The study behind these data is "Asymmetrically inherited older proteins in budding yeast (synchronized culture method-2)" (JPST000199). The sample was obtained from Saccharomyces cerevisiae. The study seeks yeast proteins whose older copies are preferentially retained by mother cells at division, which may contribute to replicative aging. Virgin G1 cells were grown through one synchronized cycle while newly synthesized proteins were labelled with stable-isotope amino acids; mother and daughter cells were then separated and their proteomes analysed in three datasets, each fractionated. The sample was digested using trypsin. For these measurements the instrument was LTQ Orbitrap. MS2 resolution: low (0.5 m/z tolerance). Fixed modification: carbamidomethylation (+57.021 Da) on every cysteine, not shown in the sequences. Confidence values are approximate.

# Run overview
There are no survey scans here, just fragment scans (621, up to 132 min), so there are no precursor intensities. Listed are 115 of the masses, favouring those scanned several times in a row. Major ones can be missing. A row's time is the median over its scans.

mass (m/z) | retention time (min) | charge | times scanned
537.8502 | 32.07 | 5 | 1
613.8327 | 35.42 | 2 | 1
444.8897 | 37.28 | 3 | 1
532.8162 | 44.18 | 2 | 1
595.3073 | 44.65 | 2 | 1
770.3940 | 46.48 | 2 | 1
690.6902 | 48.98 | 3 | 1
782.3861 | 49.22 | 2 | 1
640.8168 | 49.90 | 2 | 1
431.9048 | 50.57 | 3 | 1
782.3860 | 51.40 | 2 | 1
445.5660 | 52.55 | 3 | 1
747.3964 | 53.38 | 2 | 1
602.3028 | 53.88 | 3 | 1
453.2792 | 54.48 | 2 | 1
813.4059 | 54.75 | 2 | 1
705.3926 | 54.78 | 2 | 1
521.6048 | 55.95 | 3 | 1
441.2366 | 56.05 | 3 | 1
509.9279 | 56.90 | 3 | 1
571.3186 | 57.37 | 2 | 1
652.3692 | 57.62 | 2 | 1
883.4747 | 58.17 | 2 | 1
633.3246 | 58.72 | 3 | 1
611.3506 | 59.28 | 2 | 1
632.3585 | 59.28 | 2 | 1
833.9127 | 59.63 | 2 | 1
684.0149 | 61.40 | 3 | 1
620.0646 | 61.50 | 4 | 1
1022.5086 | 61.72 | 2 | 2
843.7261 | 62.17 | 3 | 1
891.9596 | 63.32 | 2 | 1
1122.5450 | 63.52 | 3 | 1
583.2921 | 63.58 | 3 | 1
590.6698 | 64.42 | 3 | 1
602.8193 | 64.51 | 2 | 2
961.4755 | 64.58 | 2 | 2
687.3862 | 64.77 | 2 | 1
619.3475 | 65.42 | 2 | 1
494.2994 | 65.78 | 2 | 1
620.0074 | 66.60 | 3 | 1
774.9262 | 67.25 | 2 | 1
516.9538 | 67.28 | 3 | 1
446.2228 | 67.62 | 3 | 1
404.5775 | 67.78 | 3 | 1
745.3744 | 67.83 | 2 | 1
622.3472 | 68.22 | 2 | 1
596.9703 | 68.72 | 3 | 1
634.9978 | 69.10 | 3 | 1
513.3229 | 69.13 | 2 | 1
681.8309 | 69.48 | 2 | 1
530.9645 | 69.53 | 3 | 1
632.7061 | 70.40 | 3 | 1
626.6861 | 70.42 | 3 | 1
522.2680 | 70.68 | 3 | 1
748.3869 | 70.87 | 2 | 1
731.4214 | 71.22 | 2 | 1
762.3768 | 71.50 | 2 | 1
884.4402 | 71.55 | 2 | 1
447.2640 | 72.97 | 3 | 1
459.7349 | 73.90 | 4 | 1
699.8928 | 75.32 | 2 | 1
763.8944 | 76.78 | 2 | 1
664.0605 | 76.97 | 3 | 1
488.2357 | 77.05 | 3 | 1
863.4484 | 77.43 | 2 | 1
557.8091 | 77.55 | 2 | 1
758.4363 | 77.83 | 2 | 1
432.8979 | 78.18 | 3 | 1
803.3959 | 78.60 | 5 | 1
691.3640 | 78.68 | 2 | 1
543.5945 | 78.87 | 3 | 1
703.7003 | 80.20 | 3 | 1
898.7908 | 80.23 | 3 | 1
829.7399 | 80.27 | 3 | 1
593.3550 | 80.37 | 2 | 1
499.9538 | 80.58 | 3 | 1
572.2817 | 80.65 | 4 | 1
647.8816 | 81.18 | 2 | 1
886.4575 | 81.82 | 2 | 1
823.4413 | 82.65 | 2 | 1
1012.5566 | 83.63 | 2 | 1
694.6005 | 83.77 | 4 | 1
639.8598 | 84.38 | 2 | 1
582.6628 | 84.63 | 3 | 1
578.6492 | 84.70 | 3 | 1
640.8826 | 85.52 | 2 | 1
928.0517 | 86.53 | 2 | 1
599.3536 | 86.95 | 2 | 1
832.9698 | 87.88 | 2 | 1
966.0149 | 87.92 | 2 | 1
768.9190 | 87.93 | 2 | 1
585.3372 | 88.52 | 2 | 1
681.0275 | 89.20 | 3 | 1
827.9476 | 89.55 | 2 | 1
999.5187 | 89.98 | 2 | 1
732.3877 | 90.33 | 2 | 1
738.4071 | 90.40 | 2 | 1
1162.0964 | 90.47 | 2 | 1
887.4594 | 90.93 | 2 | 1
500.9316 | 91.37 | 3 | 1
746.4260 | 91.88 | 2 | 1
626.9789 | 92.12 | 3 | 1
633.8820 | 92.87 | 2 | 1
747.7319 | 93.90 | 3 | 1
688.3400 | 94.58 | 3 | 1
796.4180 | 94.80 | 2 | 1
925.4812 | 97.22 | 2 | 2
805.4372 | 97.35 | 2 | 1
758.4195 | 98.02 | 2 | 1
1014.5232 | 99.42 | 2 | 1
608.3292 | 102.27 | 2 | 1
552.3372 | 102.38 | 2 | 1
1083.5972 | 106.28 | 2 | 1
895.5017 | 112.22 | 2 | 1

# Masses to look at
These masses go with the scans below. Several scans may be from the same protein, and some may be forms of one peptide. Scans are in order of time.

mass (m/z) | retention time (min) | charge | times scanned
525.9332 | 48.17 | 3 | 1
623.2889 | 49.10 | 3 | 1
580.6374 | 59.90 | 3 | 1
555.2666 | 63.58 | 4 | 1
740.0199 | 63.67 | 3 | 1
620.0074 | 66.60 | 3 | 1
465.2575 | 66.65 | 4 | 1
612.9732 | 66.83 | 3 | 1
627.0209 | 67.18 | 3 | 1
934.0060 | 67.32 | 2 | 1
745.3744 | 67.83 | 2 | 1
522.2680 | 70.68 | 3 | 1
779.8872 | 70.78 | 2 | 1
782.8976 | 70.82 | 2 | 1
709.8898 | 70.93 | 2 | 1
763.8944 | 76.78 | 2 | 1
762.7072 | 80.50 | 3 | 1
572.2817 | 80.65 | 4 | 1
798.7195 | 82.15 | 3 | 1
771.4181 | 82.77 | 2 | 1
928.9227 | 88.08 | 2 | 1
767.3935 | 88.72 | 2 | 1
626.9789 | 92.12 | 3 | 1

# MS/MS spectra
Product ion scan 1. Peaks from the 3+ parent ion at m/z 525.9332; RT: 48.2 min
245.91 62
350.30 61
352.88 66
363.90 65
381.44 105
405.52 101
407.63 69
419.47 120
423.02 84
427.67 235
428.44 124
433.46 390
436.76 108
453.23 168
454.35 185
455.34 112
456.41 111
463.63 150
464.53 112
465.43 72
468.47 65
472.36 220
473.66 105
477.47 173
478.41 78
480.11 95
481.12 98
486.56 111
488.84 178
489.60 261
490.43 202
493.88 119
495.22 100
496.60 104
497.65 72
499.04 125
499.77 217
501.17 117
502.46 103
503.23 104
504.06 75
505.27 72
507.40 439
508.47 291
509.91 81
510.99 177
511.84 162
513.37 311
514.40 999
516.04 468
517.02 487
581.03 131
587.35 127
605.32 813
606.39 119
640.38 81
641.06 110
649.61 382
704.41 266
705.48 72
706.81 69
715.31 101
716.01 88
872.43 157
Candidate: YDHTINQVDSLHK[Label:13C(6)]
Estimated confidence: confident, 99%
From: Protein SSO1 (SSO1, P32867)
Assignments:
m/z 352.88: y6^2
m/z 363.90: b6-H2O^2
m/z 433.46: y11^3
m/z 436.76: b7^2
m/z 473.66: y8^2
m/z 581.03: y10^2
m/z 587.35: b10^2 or y5-H2O
m/z 605.32: y5
m/z 606.39: y5 M+1
m/z 649.61: y11^2
m/z 704.41: y6
m/z 705.48: y6 M+1
m/z 706.81: y12^2
m/z 872.43: b7

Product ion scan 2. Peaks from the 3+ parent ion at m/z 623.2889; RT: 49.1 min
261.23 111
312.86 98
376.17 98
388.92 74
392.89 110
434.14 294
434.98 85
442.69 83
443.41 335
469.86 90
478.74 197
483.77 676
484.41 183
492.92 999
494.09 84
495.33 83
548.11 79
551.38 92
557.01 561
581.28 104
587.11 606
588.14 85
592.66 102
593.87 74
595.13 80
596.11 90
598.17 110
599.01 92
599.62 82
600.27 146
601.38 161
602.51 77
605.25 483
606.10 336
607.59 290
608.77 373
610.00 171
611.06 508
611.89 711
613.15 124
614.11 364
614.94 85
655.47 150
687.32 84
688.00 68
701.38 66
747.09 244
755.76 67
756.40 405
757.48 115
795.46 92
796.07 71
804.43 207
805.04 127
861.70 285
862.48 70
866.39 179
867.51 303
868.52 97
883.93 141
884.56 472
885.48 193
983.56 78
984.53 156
Candidate: HSHYVCTVQTCLDNK[Label:13C(6)]
Estimated confidence: confident, 99%
From: E3 ubiquitin-protein ligase HEL2 (HEL2, Q05580)
Assignments:
m/z 312.86: b5^2
m/z 392.89: b6^2
m/z 557.01: b9^2
m/z 607.59: b10^2
m/z 655.47: y5
m/z 687.32: b11^2
m/z 756.40: y6
m/z 757.48: y6 M+1
m/z 884.56: y7
m/z 983.56: y8
m/z 984.53: b8

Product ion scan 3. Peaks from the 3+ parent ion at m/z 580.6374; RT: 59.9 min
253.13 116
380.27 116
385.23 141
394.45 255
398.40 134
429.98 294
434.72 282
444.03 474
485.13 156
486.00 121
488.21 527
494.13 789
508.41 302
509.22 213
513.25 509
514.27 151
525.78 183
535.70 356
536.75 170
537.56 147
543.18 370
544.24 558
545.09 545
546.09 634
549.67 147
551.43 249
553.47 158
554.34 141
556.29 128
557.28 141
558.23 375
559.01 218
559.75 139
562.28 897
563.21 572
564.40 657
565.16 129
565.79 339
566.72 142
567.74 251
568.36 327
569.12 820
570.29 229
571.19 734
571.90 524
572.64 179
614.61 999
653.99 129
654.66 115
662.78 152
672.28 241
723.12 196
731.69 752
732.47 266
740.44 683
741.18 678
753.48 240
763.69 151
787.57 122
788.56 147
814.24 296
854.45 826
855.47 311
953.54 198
Candidate: IFHDHHVTVEQLMK[Label:13C(6)]
Estimated confidence: confident, 99%
From: Mitochondrial protein import protein ZIM17 (ZIM17, P42844)
Assignments:
m/z 380.27: y3-NH3 or b3-H2O
m/z 394.45: b6^2
m/z 398.40: b3
m/z 434.72: b7-H2O^2
m/z 444.03: b7^2
m/z 494.13: b8^2 or y12^3
m/z 513.25: b4
m/z 514.27: b4 M+1
m/z 543.18: y13^3
m/z 544.24: b9^2
m/z 546.09: y9^2
m/z 614.61: y10^2
m/z 672.28: b11^2 or y11^2
m/z 740.44: y12^2
m/z 753.48: y6
m/z 814.24: y13^2
m/z 854.45: y7
m/z 855.47: y7 M+1
m/z 953.54: y8

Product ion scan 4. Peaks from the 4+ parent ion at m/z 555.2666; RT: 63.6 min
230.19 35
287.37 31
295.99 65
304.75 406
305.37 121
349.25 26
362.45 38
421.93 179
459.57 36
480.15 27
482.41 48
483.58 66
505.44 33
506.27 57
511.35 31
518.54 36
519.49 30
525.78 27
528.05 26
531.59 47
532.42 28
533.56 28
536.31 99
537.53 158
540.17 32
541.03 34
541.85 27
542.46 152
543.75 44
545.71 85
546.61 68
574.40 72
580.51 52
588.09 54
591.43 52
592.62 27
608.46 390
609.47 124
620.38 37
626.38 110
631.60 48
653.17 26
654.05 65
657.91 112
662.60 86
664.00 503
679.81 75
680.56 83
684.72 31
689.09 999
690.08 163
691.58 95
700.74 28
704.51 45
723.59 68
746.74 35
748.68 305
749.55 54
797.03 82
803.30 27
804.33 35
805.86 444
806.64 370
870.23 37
Candidate: TQIHSHFCYSDLDPNHIK[Label:13C(6)]
Estimated confidence: probable, 95%
From: 5-methyltetrahydropteroyltriglutamate--homocysteine methyltransferase (MET6, P05694)
Assignments:
m/z 230.19: b2
m/z 421.93: y7^2
m/z 480.15: b4
m/z 626.38: y15^3
m/z 664.00: y16^3
m/z 689.09: b11^2

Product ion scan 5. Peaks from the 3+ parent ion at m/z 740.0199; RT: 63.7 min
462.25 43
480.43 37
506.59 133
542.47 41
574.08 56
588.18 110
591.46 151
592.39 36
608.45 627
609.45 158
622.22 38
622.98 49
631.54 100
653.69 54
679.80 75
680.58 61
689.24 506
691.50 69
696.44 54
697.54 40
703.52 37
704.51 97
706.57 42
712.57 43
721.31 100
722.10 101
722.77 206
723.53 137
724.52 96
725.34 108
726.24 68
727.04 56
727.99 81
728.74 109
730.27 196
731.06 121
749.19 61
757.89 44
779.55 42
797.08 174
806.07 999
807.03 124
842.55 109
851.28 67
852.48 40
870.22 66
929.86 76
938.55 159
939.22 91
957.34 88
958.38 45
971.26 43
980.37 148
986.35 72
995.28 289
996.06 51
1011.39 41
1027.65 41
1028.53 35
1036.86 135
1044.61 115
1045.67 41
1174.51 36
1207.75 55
Candidate: TQIHSHFCYSDLDPNHIK[Label:13C(6)]
Estimated confidence: confident, 99%
From: 5-methyltetrahydropteroyltriglutamate--homocysteine methyltransferase (MET6, P05694)
Assignments:
m/z 462.25: b4-H2O
m/z 480.43: b4
m/z 506.59: b8^2
m/z 588.18: b9^2
m/z 631.54: b10^2
m/z 689.24: b11^2
m/z 704.51: b6
m/z 757.89: y12^2
m/z 842.55: y7
m/z 870.22: y14^2
m/z 938.55: y15^2
m/z 957.34: y8
m/z 958.38: y8 M+1
m/z 995.28: y16^2
m/z 1011.39: b8
m/z 1044.61: y9
m/z 1045.67: y9 M+1
m/z 1174.51: b9
m/z 1207.75: y10

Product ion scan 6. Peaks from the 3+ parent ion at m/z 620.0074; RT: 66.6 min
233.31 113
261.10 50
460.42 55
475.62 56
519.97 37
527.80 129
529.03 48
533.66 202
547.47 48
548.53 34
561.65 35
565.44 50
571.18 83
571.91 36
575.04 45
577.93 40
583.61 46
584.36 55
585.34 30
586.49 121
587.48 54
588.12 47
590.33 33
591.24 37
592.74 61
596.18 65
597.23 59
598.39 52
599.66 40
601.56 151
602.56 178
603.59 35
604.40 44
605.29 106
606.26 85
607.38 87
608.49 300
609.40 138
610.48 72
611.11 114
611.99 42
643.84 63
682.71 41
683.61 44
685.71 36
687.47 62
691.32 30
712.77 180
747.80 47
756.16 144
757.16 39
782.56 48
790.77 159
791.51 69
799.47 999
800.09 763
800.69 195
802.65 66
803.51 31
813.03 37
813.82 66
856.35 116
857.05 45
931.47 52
Candidate: FLSSHLNKEDNILISK
Estimated confidence: confident, 99%
From: tRNA-dihydrouridine(47) synthase [NAD(P)(+)] (DUS3, Q06053)
Assignments:
m/z 233.31: a2
m/z 261.10: b2
m/z 460.42: y4
m/z 533.66: y14^3
m/z 571.18: y15^3
m/z 586.49: b10^2
m/z 687.47: y6
m/z 712.77: y12^2
m/z 756.16: y13^2
m/z 790.77: y14-H2O^2 or y14-NH3^2
m/z 799.47: b7 or y14^2
m/z 813.03: b14^2
m/z 856.35: b15^2 or y15^2
m/z 931.47: y8

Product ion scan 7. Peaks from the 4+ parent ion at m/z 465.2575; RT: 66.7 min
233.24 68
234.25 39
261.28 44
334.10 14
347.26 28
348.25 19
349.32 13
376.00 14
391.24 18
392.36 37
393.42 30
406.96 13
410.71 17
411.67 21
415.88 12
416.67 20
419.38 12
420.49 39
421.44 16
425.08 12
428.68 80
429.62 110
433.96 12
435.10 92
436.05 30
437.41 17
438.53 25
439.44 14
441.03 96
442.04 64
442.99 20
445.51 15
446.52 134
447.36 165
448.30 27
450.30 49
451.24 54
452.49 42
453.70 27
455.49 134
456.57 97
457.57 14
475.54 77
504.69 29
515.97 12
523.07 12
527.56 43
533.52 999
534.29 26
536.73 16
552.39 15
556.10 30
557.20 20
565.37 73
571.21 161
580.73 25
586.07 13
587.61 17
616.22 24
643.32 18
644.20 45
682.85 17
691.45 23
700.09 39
The same neutral mass as scan 6, at another charge and at about the same time. The peaks in common include scan 6's b2, y14^3 and y15^3.
Candidate: FLSSHLNKEDNILISK
Estimated confidence: probable, 95%
From: tRNA-dihydrouridine(47) synthase [NAD(P)(+)] (DUS3, Q06053)
Assignments:
m/z 233.24: a2
m/z 261.28: b2
m/z 347.26: y3
m/z 429.62: b11^3 or y11^3
m/z 435.10: b4
m/z 436.05: b4 M+1
m/z 455.49: b8-H2O^2
m/z 533.52: y14^3
m/z 571.21: y15^3
m/z 700.09: b12^2

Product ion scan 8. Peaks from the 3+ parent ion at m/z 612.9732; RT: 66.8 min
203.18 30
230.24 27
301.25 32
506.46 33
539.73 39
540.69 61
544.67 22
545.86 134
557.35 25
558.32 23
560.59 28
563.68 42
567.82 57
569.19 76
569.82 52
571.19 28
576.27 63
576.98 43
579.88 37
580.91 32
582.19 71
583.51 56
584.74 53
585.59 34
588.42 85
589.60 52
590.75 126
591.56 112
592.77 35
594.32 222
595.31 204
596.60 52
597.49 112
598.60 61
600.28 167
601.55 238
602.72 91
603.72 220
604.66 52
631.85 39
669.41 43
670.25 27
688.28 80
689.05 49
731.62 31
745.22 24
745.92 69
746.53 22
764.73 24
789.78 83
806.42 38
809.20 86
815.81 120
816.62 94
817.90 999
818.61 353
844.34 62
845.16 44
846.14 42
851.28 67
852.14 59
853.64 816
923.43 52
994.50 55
Candidate: MAGSDIHEALHYPVYK[Label:13C(6)]
Estimated confidence: confident, 99%
From: UPF0744 protein YSC83 (YSC83, P32792)
Assignments:
m/z 203.18: b2
m/z 545.86: y14^3
m/z 631.85: y10^2
m/z 688.28: y11^2
m/z 745.92: y12^2
m/z 789.78: y13^2
m/z 809.20: y14-H2O^2
m/z 817.90: y14^2
m/z 853.64: y15^2

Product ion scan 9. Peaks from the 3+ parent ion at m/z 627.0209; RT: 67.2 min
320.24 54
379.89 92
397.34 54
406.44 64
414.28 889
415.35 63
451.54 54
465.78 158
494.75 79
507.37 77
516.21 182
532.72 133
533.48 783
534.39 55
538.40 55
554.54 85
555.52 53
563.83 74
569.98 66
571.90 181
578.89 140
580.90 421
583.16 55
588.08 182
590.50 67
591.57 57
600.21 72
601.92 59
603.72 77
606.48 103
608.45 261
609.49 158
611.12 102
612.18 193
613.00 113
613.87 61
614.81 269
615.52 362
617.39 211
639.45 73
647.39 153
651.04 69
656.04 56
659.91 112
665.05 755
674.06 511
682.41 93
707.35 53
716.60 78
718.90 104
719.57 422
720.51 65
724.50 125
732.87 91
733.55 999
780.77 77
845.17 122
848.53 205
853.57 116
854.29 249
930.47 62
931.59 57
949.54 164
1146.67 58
Candidate: TAFK[Label:13C(6)]PHELTESVLPAAR[Label:13C(6)]
Estimated confidence: probable, 85%
From: Cytochrome b-c1 complex subunit 2, mitochondrial (QCR2, P07257)
Assignments:
m/z 320.24: b3
m/z 465.78: b8^2
m/z 533.48: y5
m/z 571.90: b10-H2O^2
m/z 580.90: b10^2
m/z 615.52: b11-H2O^2 or y6-NH3
m/z 665.05: y12^2
m/z 674.06: b12^2
m/z 719.57: y7
m/z 720.51: y7 M+1
m/z 780.77: y14^2
m/z 845.17: y15-H2O^2
m/z 848.53: y8
m/z 854.29: y15^2
m/z 930.47: b8
m/z 949.54: y9

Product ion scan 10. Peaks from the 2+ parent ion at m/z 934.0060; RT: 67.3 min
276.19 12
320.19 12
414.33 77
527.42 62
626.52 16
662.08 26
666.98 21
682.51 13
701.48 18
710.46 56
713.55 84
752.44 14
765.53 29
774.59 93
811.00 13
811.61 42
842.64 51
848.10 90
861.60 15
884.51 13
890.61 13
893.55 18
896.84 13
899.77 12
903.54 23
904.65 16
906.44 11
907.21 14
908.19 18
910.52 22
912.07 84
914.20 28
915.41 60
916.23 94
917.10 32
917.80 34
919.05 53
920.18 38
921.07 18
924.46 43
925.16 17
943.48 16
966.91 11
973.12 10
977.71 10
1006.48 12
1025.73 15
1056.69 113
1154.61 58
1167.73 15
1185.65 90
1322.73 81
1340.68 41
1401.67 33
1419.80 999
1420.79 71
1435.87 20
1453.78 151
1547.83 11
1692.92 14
Against scan 9, the neutral mass is about 12.04 Da lighter. Recurring here: scan 9's b3. Shifted by that mass, divided by the ion's charge: that scan's y14^2 to 774.59, y15^2 to 848.10.
Candidate: TAFKPHELTESVLPAAR
Estimated confidence: confident, 99%
From: Cytochrome b-c1 complex subunit 2, mitochondrial (QCR2, P07257)
Assignments:
m/z 320.19: b3
m/z 414.33: y4
m/z 710.46: y13^2
m/z 713.55: y7
m/z 765.53: y14-H2O^2
m/z 774.59: y14^2
m/z 842.64: y8
m/z 848.10: y15^2
m/z 924.46: b8
m/z 1056.69: y10
m/z 1154.61: b10
m/z 1185.65: y11
m/z 1322.73: y12
m/z 1340.68: b12
m/z 1401.67: y13-H2O
m/z 1419.80: y13
m/z 1420.79: y13 M+1
m/z 1435.87: b13-H2O
m/z 1453.78: b13
m/z 1692.92: b16

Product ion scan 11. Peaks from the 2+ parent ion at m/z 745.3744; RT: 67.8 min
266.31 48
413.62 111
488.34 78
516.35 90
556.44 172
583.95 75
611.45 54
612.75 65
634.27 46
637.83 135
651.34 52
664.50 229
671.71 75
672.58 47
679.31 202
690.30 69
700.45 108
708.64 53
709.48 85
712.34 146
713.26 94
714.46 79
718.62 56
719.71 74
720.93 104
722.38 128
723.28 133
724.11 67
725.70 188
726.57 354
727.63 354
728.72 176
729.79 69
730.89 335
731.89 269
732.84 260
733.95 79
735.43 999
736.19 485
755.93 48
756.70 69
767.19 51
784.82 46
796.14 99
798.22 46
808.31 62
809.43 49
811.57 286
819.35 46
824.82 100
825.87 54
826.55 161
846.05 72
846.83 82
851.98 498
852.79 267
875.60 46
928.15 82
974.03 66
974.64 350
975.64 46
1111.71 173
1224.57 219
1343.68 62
Candidate: TNYHYFPTAELK[Label:13C(6)]
Estimated confidence: confident, 99%
From: Pro-apoptotic serine protease NMA111 (NMA111, P53920)
Assignments:
m/z 266.31: y2
m/z 488.34: a4
m/z 516.35: b4
m/z 556.44: y9^2
m/z 637.83: y10^2
m/z 651.34: a5
m/z 664.50: y6
m/z 679.31: b5
m/z 811.57: y7
m/z 826.55: b6
m/z 974.64: y8
m/z 975.64: y8 M+1
m/z 1111.71: y9
m/z 1224.57: b10

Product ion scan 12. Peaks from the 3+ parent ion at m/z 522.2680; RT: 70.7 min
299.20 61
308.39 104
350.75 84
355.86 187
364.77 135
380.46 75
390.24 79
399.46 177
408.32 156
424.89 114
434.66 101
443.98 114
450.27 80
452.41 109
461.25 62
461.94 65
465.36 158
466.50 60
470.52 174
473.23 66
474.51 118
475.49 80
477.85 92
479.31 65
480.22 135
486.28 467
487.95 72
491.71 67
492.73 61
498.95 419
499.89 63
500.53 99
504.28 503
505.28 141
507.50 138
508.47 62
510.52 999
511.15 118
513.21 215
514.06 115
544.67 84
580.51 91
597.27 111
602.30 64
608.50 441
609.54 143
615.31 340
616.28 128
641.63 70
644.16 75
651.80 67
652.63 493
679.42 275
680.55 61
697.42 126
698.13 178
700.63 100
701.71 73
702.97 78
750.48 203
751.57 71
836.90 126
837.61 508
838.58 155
Candidate: CTTDHISAAGVWLK[Label:13C(6)]
Estimated confidence: confident, 99%
From: Homocitrate dehydratase, mitochondrial (ACO2, P39533)
Assignments:
m/z 308.39: b5^2
m/z 364.77: b6^2
m/z 408.32: b7^2
m/z 443.98: b8^2
m/z 450.27: a4
m/z 452.41: y3
m/z 479.31: b9^2
m/z 498.95: b10-H2O^2
m/z 544.67: y10^2
m/z 597.27: b5-H2O
m/z 608.50: y5
m/z 609.54: y5 M+1
m/z 615.31: b5
m/z 616.28: b5 M+1
m/z 652.63: y12^2
m/z 679.42: y6
m/z 680.55: y6 M+1
m/z 702.97: y13^2
m/z 750.48: y7
m/z 751.57: y7 M+1
m/z 837.61: y8
m/z 838.58: y8 M+1

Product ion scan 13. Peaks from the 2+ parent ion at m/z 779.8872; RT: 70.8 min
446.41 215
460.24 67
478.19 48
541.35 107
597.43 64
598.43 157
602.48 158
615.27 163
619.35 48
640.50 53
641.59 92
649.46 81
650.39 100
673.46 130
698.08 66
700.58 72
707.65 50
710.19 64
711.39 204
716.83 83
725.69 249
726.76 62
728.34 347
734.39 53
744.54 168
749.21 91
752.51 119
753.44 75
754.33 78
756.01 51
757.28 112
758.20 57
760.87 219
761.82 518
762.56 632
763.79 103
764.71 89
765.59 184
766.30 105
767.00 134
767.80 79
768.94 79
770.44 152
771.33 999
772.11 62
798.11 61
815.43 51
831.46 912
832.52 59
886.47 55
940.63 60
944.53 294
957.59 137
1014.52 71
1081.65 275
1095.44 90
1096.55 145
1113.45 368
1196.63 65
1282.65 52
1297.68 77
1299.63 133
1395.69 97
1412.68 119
Compared with scan 12, this peptide measures about 6.02 Da lighter. Shared peaks include scan 12's b5. Moved by the same mass: scan 12's y3 to 446.41, y5 to 602.48, y6 to 673.46, y7 to 744.54, y8 to 831.46.
Candidate: CTTDHISAAGVWLK
Estimated confidence: confident, 99%
From: Homocitrate dehydratase, mitochondrial (ACO2, P39533)
Assignments:
m/z 446.41: y3
m/z 460.24: b4-H2O
m/z 478.19: b4
m/z 541.35: y10^2
m/z 602.48: y5
m/z 615.27: b5
m/z 649.46: y12^2
m/z 650.39: b12^2
m/z 673.46: y6
m/z 710.19: b6-H2O
m/z 728.34: b6
m/z 744.54: y7
m/z 771.33: parent-H2O^2
m/z 815.43: b7
m/z 831.46: y8
m/z 832.52: y8 M+1
m/z 886.47: b8
m/z 944.53: y9
m/z 957.59: b9
m/z 1014.52: b10
m/z 1081.65: y10
m/z 1095.44: b11-H2O
m/z 1113.45: b11
m/z 1196.63: y11
m/z 1282.65: b12-NH3
m/z 1297.68: y12
m/z 1299.63: b12
m/z 1412.68: b13

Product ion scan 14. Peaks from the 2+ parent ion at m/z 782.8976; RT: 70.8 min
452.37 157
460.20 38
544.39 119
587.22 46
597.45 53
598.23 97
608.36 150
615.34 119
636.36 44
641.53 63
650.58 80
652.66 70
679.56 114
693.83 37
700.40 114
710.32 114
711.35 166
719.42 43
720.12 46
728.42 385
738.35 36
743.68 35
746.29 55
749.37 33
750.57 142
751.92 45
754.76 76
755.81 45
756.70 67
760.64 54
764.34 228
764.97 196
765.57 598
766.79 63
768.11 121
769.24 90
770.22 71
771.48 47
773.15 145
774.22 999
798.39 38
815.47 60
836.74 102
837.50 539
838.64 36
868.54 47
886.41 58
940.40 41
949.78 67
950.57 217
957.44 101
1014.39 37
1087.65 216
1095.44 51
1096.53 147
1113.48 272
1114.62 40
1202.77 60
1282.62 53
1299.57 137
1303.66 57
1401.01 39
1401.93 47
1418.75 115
Same neutral mass as scan 12, in a different charge state and at about the same time. Recurring here: scan 12's b5, y3, y5, y6, y7, y8 and y10^2.
Candidate: CTTDHISAAGVWLK[Label:13C(6)]
Estimated confidence: confident, 99%
From: Homocitrate dehydratase, mitochondrial (ACO2, P39533)
Assignments:
m/z 452.37: y3
m/z 460.20: b4-H2O
m/z 544.39: y10^2
m/z 587.22: a5
m/z 598.23: b5-NH3
m/z 608.36: y5
m/z 615.34: b5
m/z 650.58: b12^2
m/z 679.56: y6
m/z 700.40: a6
m/z 710.32: b6-H2O
m/z 711.35: b6-NH3
m/z 728.42: b6
m/z 750.57: y7
m/z 774.22: parent-H2O^2
m/z 815.47: b7
m/z 837.50: y8
m/z 838.64: y8 M+1
m/z 886.41: b8
m/z 950.57: y9
m/z 957.44: b9
m/z 1014.39: b10
m/z 1087.65: y10
m/z 1095.44: b11-H2O
m/z 1113.48: b11
m/z 1114.62: b11 M+1
m/z 1202.77: y11
m/z 1299.57: b12
m/z 1303.66: y12

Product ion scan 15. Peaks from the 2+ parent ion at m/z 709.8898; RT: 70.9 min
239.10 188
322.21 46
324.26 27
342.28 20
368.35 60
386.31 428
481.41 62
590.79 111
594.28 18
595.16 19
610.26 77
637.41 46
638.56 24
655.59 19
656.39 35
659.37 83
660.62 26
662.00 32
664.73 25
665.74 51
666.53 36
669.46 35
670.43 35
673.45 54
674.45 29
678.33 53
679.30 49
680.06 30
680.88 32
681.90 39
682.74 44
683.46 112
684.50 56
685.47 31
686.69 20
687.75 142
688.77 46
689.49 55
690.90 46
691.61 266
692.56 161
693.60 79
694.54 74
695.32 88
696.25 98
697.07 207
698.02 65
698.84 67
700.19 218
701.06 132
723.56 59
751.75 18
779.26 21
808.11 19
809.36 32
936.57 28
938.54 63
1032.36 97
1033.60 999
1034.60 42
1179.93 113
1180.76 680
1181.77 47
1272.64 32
Candidate: THFPNVIESQLK[Label:13C(6)]
Estimated confidence: confident, 99%
From: Vacuolar protein sorting-associated protein 33 (VPS33, P20795)
Assignments:
m/z 239.10: b2
m/z 368.35: b3-H2O
m/z 386.31: b3
m/z 481.41: y4
m/z 590.79: y10^2
m/z 610.26: y5
m/z 659.37: y11^2
m/z 678.33: b6-H2O
m/z 696.25: b6
m/z 723.56: y6
m/z 809.36: b7
m/z 936.57: y8
m/z 938.54: b8
m/z 1033.60: y9
m/z 1034.60: y9 M+1
m/z 1180.76: y10
m/z 1181.77: y10 M+1

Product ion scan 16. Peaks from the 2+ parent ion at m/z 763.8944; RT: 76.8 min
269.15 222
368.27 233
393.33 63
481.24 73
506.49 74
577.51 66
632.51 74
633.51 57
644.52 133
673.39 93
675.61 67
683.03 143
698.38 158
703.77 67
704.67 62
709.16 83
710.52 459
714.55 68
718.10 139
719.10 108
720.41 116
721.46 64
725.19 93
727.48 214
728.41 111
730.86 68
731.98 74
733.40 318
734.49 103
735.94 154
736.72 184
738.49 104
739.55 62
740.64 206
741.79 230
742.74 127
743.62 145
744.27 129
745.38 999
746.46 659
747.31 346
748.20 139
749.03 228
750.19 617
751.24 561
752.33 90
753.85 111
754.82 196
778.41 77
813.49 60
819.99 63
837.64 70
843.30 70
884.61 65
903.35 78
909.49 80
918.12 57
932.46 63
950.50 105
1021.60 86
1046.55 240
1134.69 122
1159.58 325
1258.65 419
Candidate: MHVLNNGALALMDK
Estimated confidence: confident, 99%
From: Lysophospholipase NTE1 (NTE1, Q04958)
Assignments:
m/z 269.15: b2
m/z 368.27: b3
m/z 393.33: y3
m/z 481.24: b4
m/z 673.39: y6-NH3
m/z 698.38: y13^2
m/z 754.82: parent-H2O^2
m/z 950.50: b9
m/z 1021.60: b10
m/z 1046.55: y10
m/z 1134.69: b11
m/z 1159.58: y11
m/z 1258.65: y12

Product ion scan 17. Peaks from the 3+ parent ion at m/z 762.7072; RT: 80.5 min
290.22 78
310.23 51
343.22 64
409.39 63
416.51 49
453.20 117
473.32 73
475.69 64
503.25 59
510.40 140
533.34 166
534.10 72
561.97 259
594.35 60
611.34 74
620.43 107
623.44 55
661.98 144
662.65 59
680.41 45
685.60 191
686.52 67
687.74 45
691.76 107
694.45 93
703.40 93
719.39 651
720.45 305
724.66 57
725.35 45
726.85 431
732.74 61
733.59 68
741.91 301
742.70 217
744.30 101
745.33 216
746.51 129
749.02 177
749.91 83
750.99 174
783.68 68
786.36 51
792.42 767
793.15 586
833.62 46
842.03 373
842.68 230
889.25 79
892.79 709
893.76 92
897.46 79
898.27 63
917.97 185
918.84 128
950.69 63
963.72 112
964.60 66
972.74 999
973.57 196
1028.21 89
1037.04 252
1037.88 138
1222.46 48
Candidate: GGVECTVTCTVGDLHAITPHR[Label:13C(6)]
Estimated confidence: confident, 99%
From: Pro-apoptotic serine protease NMA111 (NMA111, P53920)
Assignments:
m/z 343.22: b4
m/z 503.25: b5
m/z 533.34: b10^2 or y9^2
m/z 561.97: y10^2 or y15^3
m/z 661.98: y12^2
m/z 691.76: y18^3
m/z 703.40: b7
m/z 725.35: b14^2
m/z 741.91: y13^2
m/z 786.36: b8-H2O
m/z 792.42: y14^2
m/z 842.03: y15^2
m/z 892.79: y16^2
m/z 950.69: y8
m/z 963.72: y17-H2O^2
m/z 972.74: y17^2
m/z 1028.21: y18-H2O^2
m/z 1037.04: y18^2

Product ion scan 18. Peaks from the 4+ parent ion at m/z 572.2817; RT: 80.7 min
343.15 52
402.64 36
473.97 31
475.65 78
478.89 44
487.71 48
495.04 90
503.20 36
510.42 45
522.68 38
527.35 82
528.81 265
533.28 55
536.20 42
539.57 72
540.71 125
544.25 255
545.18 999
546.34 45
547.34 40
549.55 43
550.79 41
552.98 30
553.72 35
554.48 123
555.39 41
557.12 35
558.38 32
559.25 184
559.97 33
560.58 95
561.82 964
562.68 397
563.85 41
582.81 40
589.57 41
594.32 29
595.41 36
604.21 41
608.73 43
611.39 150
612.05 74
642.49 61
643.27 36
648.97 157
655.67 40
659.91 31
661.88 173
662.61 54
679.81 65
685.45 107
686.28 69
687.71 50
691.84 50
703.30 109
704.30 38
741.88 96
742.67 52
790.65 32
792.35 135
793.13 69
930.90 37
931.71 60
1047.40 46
The same neutral mass as scan 17, in a different charge state and at about the same time. The peaks in common include scan 17's b4, b5, b7, y12^2, y13^2 and y14^2.
Candidate: GGVECTVTCTVGDLHAITPHR[Label:13C(6)]
Estimated confidence: confident, 99%
From: Pro-apoptotic serine protease NMA111 (NMA111, P53920)
Assignments:
m/z 343.15: b4
m/z 495.04: y13^3
m/z 503.20: b5
m/z 528.81: y14^3
m/z 561.82: y10^2 or y15^3
m/z 604.21: b6
m/z 648.97: y17^3
m/z 661.88: y12^2
m/z 703.30: b7
m/z 704.30: b7 M+1
m/z 741.88: y13^2
m/z 792.35: y14^2

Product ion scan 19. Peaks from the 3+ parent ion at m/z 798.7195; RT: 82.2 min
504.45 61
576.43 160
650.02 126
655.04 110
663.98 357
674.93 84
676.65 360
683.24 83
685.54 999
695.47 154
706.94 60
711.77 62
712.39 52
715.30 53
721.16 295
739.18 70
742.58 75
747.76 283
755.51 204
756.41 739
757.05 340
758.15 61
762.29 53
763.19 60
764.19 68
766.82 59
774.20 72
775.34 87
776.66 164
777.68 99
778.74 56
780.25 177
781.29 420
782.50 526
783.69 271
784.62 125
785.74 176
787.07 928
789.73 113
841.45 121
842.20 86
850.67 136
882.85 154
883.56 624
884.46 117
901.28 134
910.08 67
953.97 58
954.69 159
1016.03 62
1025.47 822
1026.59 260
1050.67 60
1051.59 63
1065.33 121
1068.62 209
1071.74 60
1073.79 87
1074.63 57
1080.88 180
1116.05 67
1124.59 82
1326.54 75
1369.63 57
Candidate: FSGGQTHFYPGFNATSLNDVTK[Label:13C(6)]
Estimated confidence: probable, 90%
From: SED5-binding protein 2 (SFB2, P53953)
Assignments:
m/z 655.04: b12-H2O^2
m/z 663.98: b12^2
m/z 685.54: y13^2
m/z 695.47: y6
m/z 715.30: b7
m/z 756.41: b14^2
m/z 766.82: y14^2
m/z 782.50: y7
m/z 783.69: y7 M+1
m/z 841.45: b16-H2O^2
m/z 850.67: b16^2
m/z 883.56: y8
m/z 884.46: y8 M+1
m/z 954.69: y9
m/z 1025.47: b9
m/z 1026.59: b9 M+1
m/z 1050.67: y10-H2O
m/z 1051.59: y10-NH3
m/z 1068.62: y10
m/z 1080.88: y20^2
m/z 1326.54: b12
m/z 1369.63: y13

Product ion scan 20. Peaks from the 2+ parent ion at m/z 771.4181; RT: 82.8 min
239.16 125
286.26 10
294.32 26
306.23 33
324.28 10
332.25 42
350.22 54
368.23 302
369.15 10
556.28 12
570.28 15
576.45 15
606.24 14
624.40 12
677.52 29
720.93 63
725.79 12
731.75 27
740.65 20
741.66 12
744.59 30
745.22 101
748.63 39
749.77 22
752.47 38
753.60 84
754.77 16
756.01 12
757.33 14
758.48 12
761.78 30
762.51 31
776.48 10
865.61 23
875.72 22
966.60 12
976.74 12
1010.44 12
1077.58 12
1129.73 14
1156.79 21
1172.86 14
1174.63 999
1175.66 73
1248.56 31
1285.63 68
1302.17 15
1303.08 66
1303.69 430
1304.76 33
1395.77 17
Candidate: THEPTTVVTYLFK[Label:13C(6)]
Estimated confidence: confident, 99%
From: Arginine--tRNA ligase, cytoplasmic (YDR341C, Q05506)
Assignments:
m/z 239.16: b2
m/z 350.22: b3-H2O
m/z 368.23: b3
m/z 369.15: b3 M+1
m/z 576.45: y4
m/z 677.52: y5
m/z 720.93: y12^2
m/z 762.51: parent-H2O^2
m/z 865.61: b8
m/z 875.72: y7
m/z 1156.79: y10-H2O
m/z 1174.63: y10
m/z 1175.66: y10 M+1
m/z 1285.63: y11-H2O
m/z 1303.69: y11
m/z 1304.76: y11 M+1

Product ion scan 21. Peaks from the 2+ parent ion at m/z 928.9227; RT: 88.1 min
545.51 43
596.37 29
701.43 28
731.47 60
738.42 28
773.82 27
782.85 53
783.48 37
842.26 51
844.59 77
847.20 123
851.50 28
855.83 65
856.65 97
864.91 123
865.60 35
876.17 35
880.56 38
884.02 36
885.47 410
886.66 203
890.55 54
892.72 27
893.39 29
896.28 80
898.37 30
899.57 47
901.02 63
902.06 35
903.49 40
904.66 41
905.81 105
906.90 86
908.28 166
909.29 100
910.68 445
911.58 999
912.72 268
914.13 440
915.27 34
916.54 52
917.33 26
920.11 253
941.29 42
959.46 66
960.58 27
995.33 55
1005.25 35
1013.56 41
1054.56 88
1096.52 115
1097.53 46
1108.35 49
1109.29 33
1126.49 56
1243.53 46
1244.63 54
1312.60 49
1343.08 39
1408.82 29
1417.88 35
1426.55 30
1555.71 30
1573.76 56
Candidate: EYYSAFHDIWNFHK
Estimated confidence: confident, 99%
From: Nicotinamidase (PNC1, P53184)
Assignments:
m/z 545.51: y4
m/z 596.37: b5-H2O
m/z 701.43: y11^2
m/z 731.47: y5
m/z 844.59: y6
m/z 898.37: b7
m/z 920.11: parent-H2O^2
m/z 959.46: y7
m/z 960.58: y7 M+1
m/z 995.33: b8-H2O
m/z 1013.56: b8
m/z 1096.52: y8
m/z 1097.53: y8 M+1
m/z 1126.49: b9
m/z 1243.53: y9
m/z 1312.60: b10
m/z 1426.55: b11
m/z 1555.71: b12-H2O
m/z 1573.76: b12

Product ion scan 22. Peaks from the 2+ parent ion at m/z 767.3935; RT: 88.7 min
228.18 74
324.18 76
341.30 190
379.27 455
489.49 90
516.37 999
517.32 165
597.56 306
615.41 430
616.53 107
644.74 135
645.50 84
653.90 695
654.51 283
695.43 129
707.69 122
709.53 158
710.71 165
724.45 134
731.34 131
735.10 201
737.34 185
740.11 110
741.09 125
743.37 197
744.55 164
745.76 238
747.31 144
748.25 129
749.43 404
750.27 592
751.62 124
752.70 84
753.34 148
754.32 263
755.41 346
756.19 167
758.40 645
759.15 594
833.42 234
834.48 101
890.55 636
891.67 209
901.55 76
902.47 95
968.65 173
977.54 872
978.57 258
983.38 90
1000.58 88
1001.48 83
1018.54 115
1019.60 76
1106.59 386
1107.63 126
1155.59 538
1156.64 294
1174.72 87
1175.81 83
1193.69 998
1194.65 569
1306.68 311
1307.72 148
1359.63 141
Candidate: NLLSESGAFVHGFR
Estimated confidence: confident, 99%
From: Inositol monophosphatase 2 (INM2, Q05533)
Assignments:
m/z 228.18: b2
m/z 324.18: b3-NH3
m/z 341.30: b3
m/z 379.27: y3
m/z 489.49: y9^2
m/z 516.37: y4
m/z 517.32: y4 M+1
m/z 597.56: y11^2
m/z 615.41: y5
m/z 616.53: y5 M+1
m/z 653.90: y12^2
m/z 710.71: y13^2
m/z 755.41: b8-NH3
m/z 758.40: parent-H2O^2
m/z 833.42: y7
m/z 834.48: y7 M+1
m/z 890.55: y8
m/z 891.67: y8 M+1
m/z 901.55: b9-H2O
m/z 902.47: b9-NH3
m/z 977.54: y9
m/z 978.57: y9 M+1
m/z 1000.58: b10-H2O
m/z 1018.54: b10
m/z 1019.60: b10 M+1
m/z 1106.59: y10
m/z 1107.63: y10 M+1
m/z 1155.59: b11
m/z 1156.64: b11 M+1
m/z 1193.69: y11
m/z 1194.65: y11 M+1
m/z 1306.68: y12
m/z 1307.72: y12 M+1
m/z 1359.63: b13

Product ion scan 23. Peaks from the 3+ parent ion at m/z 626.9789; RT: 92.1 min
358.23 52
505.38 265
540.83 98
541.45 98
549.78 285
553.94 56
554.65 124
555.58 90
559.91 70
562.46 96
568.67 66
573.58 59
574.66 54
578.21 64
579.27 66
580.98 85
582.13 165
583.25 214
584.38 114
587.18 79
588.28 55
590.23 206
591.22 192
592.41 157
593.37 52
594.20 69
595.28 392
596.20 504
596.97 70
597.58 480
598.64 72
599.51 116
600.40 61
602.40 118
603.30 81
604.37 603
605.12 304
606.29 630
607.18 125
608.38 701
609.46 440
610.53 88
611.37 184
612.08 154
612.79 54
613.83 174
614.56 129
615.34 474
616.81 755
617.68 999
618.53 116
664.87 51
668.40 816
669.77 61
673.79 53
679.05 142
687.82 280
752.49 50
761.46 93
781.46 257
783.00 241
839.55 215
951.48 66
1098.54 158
Candidate: NSIVHMPGDFIYFNPK
Estimated confidence: confident, 99%
From: Coenzyme A biosynthesis protein 3 (CAB3, P36076)
Assignments:
m/z 358.23: y3
m/z 505.38: y4
m/z 540.83: b10-H2O^2
m/z 549.78: b10^2
m/z 597.58: b11-H2O^2
m/z 599.51: y10^2
m/z 606.29: b11^2
m/z 664.87: y11^2
m/z 668.40: y5
m/z 679.05: b12-H2O^2
m/z 687.82: b12^2
m/z 752.49: b13-H2O^2
m/z 761.46: b13^2 or b7-H2O
m/z 781.46: y6
m/z 783.00: y13^2
m/z 839.55: y14^2
m/z 951.48: b9
m/z 1098.54: b10

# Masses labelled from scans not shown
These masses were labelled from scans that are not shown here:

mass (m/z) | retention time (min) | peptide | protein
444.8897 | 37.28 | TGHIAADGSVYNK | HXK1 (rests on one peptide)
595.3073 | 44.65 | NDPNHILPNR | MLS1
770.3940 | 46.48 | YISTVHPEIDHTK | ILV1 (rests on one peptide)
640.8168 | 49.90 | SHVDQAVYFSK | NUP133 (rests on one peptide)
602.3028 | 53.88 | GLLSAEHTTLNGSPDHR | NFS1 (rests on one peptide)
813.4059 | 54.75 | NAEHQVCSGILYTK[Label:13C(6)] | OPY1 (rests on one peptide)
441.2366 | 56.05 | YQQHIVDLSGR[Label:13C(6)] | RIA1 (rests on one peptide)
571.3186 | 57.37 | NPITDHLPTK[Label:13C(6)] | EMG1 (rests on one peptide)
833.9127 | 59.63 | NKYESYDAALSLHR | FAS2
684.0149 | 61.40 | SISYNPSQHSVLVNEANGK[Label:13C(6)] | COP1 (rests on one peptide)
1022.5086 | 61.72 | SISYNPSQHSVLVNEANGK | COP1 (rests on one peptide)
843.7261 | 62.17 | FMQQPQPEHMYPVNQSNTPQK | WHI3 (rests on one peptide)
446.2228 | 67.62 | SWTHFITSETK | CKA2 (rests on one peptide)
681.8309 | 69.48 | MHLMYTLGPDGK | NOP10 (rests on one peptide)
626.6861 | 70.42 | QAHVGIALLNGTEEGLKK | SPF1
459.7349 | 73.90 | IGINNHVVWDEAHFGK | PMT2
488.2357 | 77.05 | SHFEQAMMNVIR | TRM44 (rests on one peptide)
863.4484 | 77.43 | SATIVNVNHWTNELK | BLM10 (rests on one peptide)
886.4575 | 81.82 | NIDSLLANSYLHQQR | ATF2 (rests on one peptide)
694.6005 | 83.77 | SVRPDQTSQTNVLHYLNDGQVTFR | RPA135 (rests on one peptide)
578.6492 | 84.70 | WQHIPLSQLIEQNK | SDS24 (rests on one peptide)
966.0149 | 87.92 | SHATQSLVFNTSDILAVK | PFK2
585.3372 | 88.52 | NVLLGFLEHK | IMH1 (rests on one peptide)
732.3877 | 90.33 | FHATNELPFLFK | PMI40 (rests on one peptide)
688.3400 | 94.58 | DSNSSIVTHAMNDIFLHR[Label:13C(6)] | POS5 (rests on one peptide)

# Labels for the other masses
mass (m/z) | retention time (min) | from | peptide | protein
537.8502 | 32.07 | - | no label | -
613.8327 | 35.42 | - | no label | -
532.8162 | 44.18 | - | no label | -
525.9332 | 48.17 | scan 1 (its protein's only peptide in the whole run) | YDHTINQVDSLHK[Label:13C(6)] | SSO1 (rests on one peptide)
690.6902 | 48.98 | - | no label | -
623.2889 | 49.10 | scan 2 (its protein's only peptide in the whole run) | HSHYVCTVQTCLDNK[Label:13C(6)] | HEL2 (rests on one peptide)
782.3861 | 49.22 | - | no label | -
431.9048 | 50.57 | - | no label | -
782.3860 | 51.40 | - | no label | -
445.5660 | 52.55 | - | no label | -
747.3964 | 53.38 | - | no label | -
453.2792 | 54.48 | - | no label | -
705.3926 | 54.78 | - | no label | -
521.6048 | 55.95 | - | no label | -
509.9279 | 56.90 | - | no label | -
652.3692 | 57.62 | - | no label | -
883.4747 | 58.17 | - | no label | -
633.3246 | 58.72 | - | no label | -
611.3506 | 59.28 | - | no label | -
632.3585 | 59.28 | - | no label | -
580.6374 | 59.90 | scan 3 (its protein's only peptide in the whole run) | IFHDHHVTVEQLMK[Label:13C(6)] | ZIM17 (rests on one peptide)
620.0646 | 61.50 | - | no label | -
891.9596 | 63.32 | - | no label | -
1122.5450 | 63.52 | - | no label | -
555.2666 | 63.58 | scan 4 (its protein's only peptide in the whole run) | TQIHSHFCYSDLDPNHIK[Label:13C(6)] | MET6 (rests on one peptide)
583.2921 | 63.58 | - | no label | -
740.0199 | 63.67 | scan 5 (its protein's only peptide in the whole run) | TQIHSHFCYSDLDPNHIK[Label:13C(6)] | MET6 (rests on one peptide)
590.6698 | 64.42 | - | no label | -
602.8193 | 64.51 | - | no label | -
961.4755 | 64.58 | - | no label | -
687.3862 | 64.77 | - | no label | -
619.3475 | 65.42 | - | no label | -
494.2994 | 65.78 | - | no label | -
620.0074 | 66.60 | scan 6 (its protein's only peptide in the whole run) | FLSSHLNKEDNILISK | DUS3 (rests on one peptide)
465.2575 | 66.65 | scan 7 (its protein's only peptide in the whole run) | FLSSHLNKEDNILISK | DUS3 (rests on one peptide)
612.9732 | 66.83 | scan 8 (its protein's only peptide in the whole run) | MAGSDIHEALHYPVYK[Label:13C(6)] | YSC83 (rests on one peptide)
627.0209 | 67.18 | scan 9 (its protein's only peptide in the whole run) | TAFK[Label:13C(6)]PHELTESVLPAAR[Label:13C(6)] | QCR2 (rests on one peptide)
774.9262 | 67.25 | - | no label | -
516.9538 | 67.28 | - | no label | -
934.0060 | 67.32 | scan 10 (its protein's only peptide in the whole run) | TAFKPHELTESVLPAAR | QCR2 (rests on one peptide)
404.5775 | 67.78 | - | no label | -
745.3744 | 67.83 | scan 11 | TNYHYFPTAELK[Label:13C(6)] | NMA111
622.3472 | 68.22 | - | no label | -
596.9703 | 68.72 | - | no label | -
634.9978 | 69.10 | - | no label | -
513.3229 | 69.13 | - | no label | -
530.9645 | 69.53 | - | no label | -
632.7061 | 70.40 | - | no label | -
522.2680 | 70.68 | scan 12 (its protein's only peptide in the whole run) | CTTDHISAAGVWLK[Label:13C(6)] | ACO2 (rests on one peptide)
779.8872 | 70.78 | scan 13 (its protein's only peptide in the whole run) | CTTDHISAAGVWLK | ACO2 (rests on one peptide)
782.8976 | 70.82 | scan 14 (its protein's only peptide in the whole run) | CTTDHISAAGVWLK[Label:13C(6)] | ACO2 (rests on one peptide)
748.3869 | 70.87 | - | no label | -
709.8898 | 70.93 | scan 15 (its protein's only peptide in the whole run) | THFPNVIESQLK[Label:13C(6)] | VPS33 (rests on one peptide)
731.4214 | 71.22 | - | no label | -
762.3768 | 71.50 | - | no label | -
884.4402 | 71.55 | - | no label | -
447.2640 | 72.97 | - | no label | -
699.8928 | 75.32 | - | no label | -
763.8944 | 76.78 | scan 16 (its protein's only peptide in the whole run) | MHVLNNGALALMDK | NTE1 (rests on one peptide)
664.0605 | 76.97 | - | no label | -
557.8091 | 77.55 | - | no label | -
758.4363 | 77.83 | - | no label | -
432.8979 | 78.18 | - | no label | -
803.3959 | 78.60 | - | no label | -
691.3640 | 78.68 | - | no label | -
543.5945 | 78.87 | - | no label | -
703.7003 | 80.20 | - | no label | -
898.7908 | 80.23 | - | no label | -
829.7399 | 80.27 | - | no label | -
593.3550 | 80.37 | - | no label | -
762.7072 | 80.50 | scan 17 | GGVECTVTCTVGDLHAITPHR[Label:13C(6)] | NMA111
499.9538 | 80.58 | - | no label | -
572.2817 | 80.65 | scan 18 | GGVECTVTCTVGDLHAITPHR[Label:13C(6)] | NMA111
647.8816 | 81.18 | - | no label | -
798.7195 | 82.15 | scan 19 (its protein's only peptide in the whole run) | FSGGQTHFYPGFNATSLNDVTK[Label:13C(6)] | SFB2 (rests on one peptide)
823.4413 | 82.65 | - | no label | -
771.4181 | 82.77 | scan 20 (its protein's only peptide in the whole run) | THEPTTVVTYLFK[Label:13C(6)] | YDR341C (rests on one peptide)
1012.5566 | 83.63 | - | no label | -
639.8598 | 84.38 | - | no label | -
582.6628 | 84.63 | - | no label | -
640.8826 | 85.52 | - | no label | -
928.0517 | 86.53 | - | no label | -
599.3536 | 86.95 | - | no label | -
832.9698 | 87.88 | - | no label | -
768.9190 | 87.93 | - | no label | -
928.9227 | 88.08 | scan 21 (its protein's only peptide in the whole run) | EYYSAFHDIWNFHK | PNC1 (rests on one peptide)
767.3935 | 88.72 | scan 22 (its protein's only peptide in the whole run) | NLLSESGAFVHGFR | INM2 (rests on one peptide)
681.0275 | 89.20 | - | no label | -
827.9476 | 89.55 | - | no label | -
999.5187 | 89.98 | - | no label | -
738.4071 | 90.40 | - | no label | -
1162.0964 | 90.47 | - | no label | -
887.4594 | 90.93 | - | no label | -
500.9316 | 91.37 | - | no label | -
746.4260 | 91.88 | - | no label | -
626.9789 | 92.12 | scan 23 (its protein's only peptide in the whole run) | NSIVHMPGDFIYFNPK | CAB3 (rests on one peptide)
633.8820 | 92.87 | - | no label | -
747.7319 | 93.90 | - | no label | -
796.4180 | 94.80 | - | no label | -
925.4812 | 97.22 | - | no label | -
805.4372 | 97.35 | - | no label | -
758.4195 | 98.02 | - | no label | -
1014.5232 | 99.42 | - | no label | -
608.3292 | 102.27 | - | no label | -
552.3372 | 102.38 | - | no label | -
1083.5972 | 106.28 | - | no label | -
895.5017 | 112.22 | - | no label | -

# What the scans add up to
- Scans 11, 17 and 18: 2 peptides of Pro-apoptotic serine protease NMA111 (NMA111, P53920). These scans cover residues 377-397 and 965-976 of its 997 residues.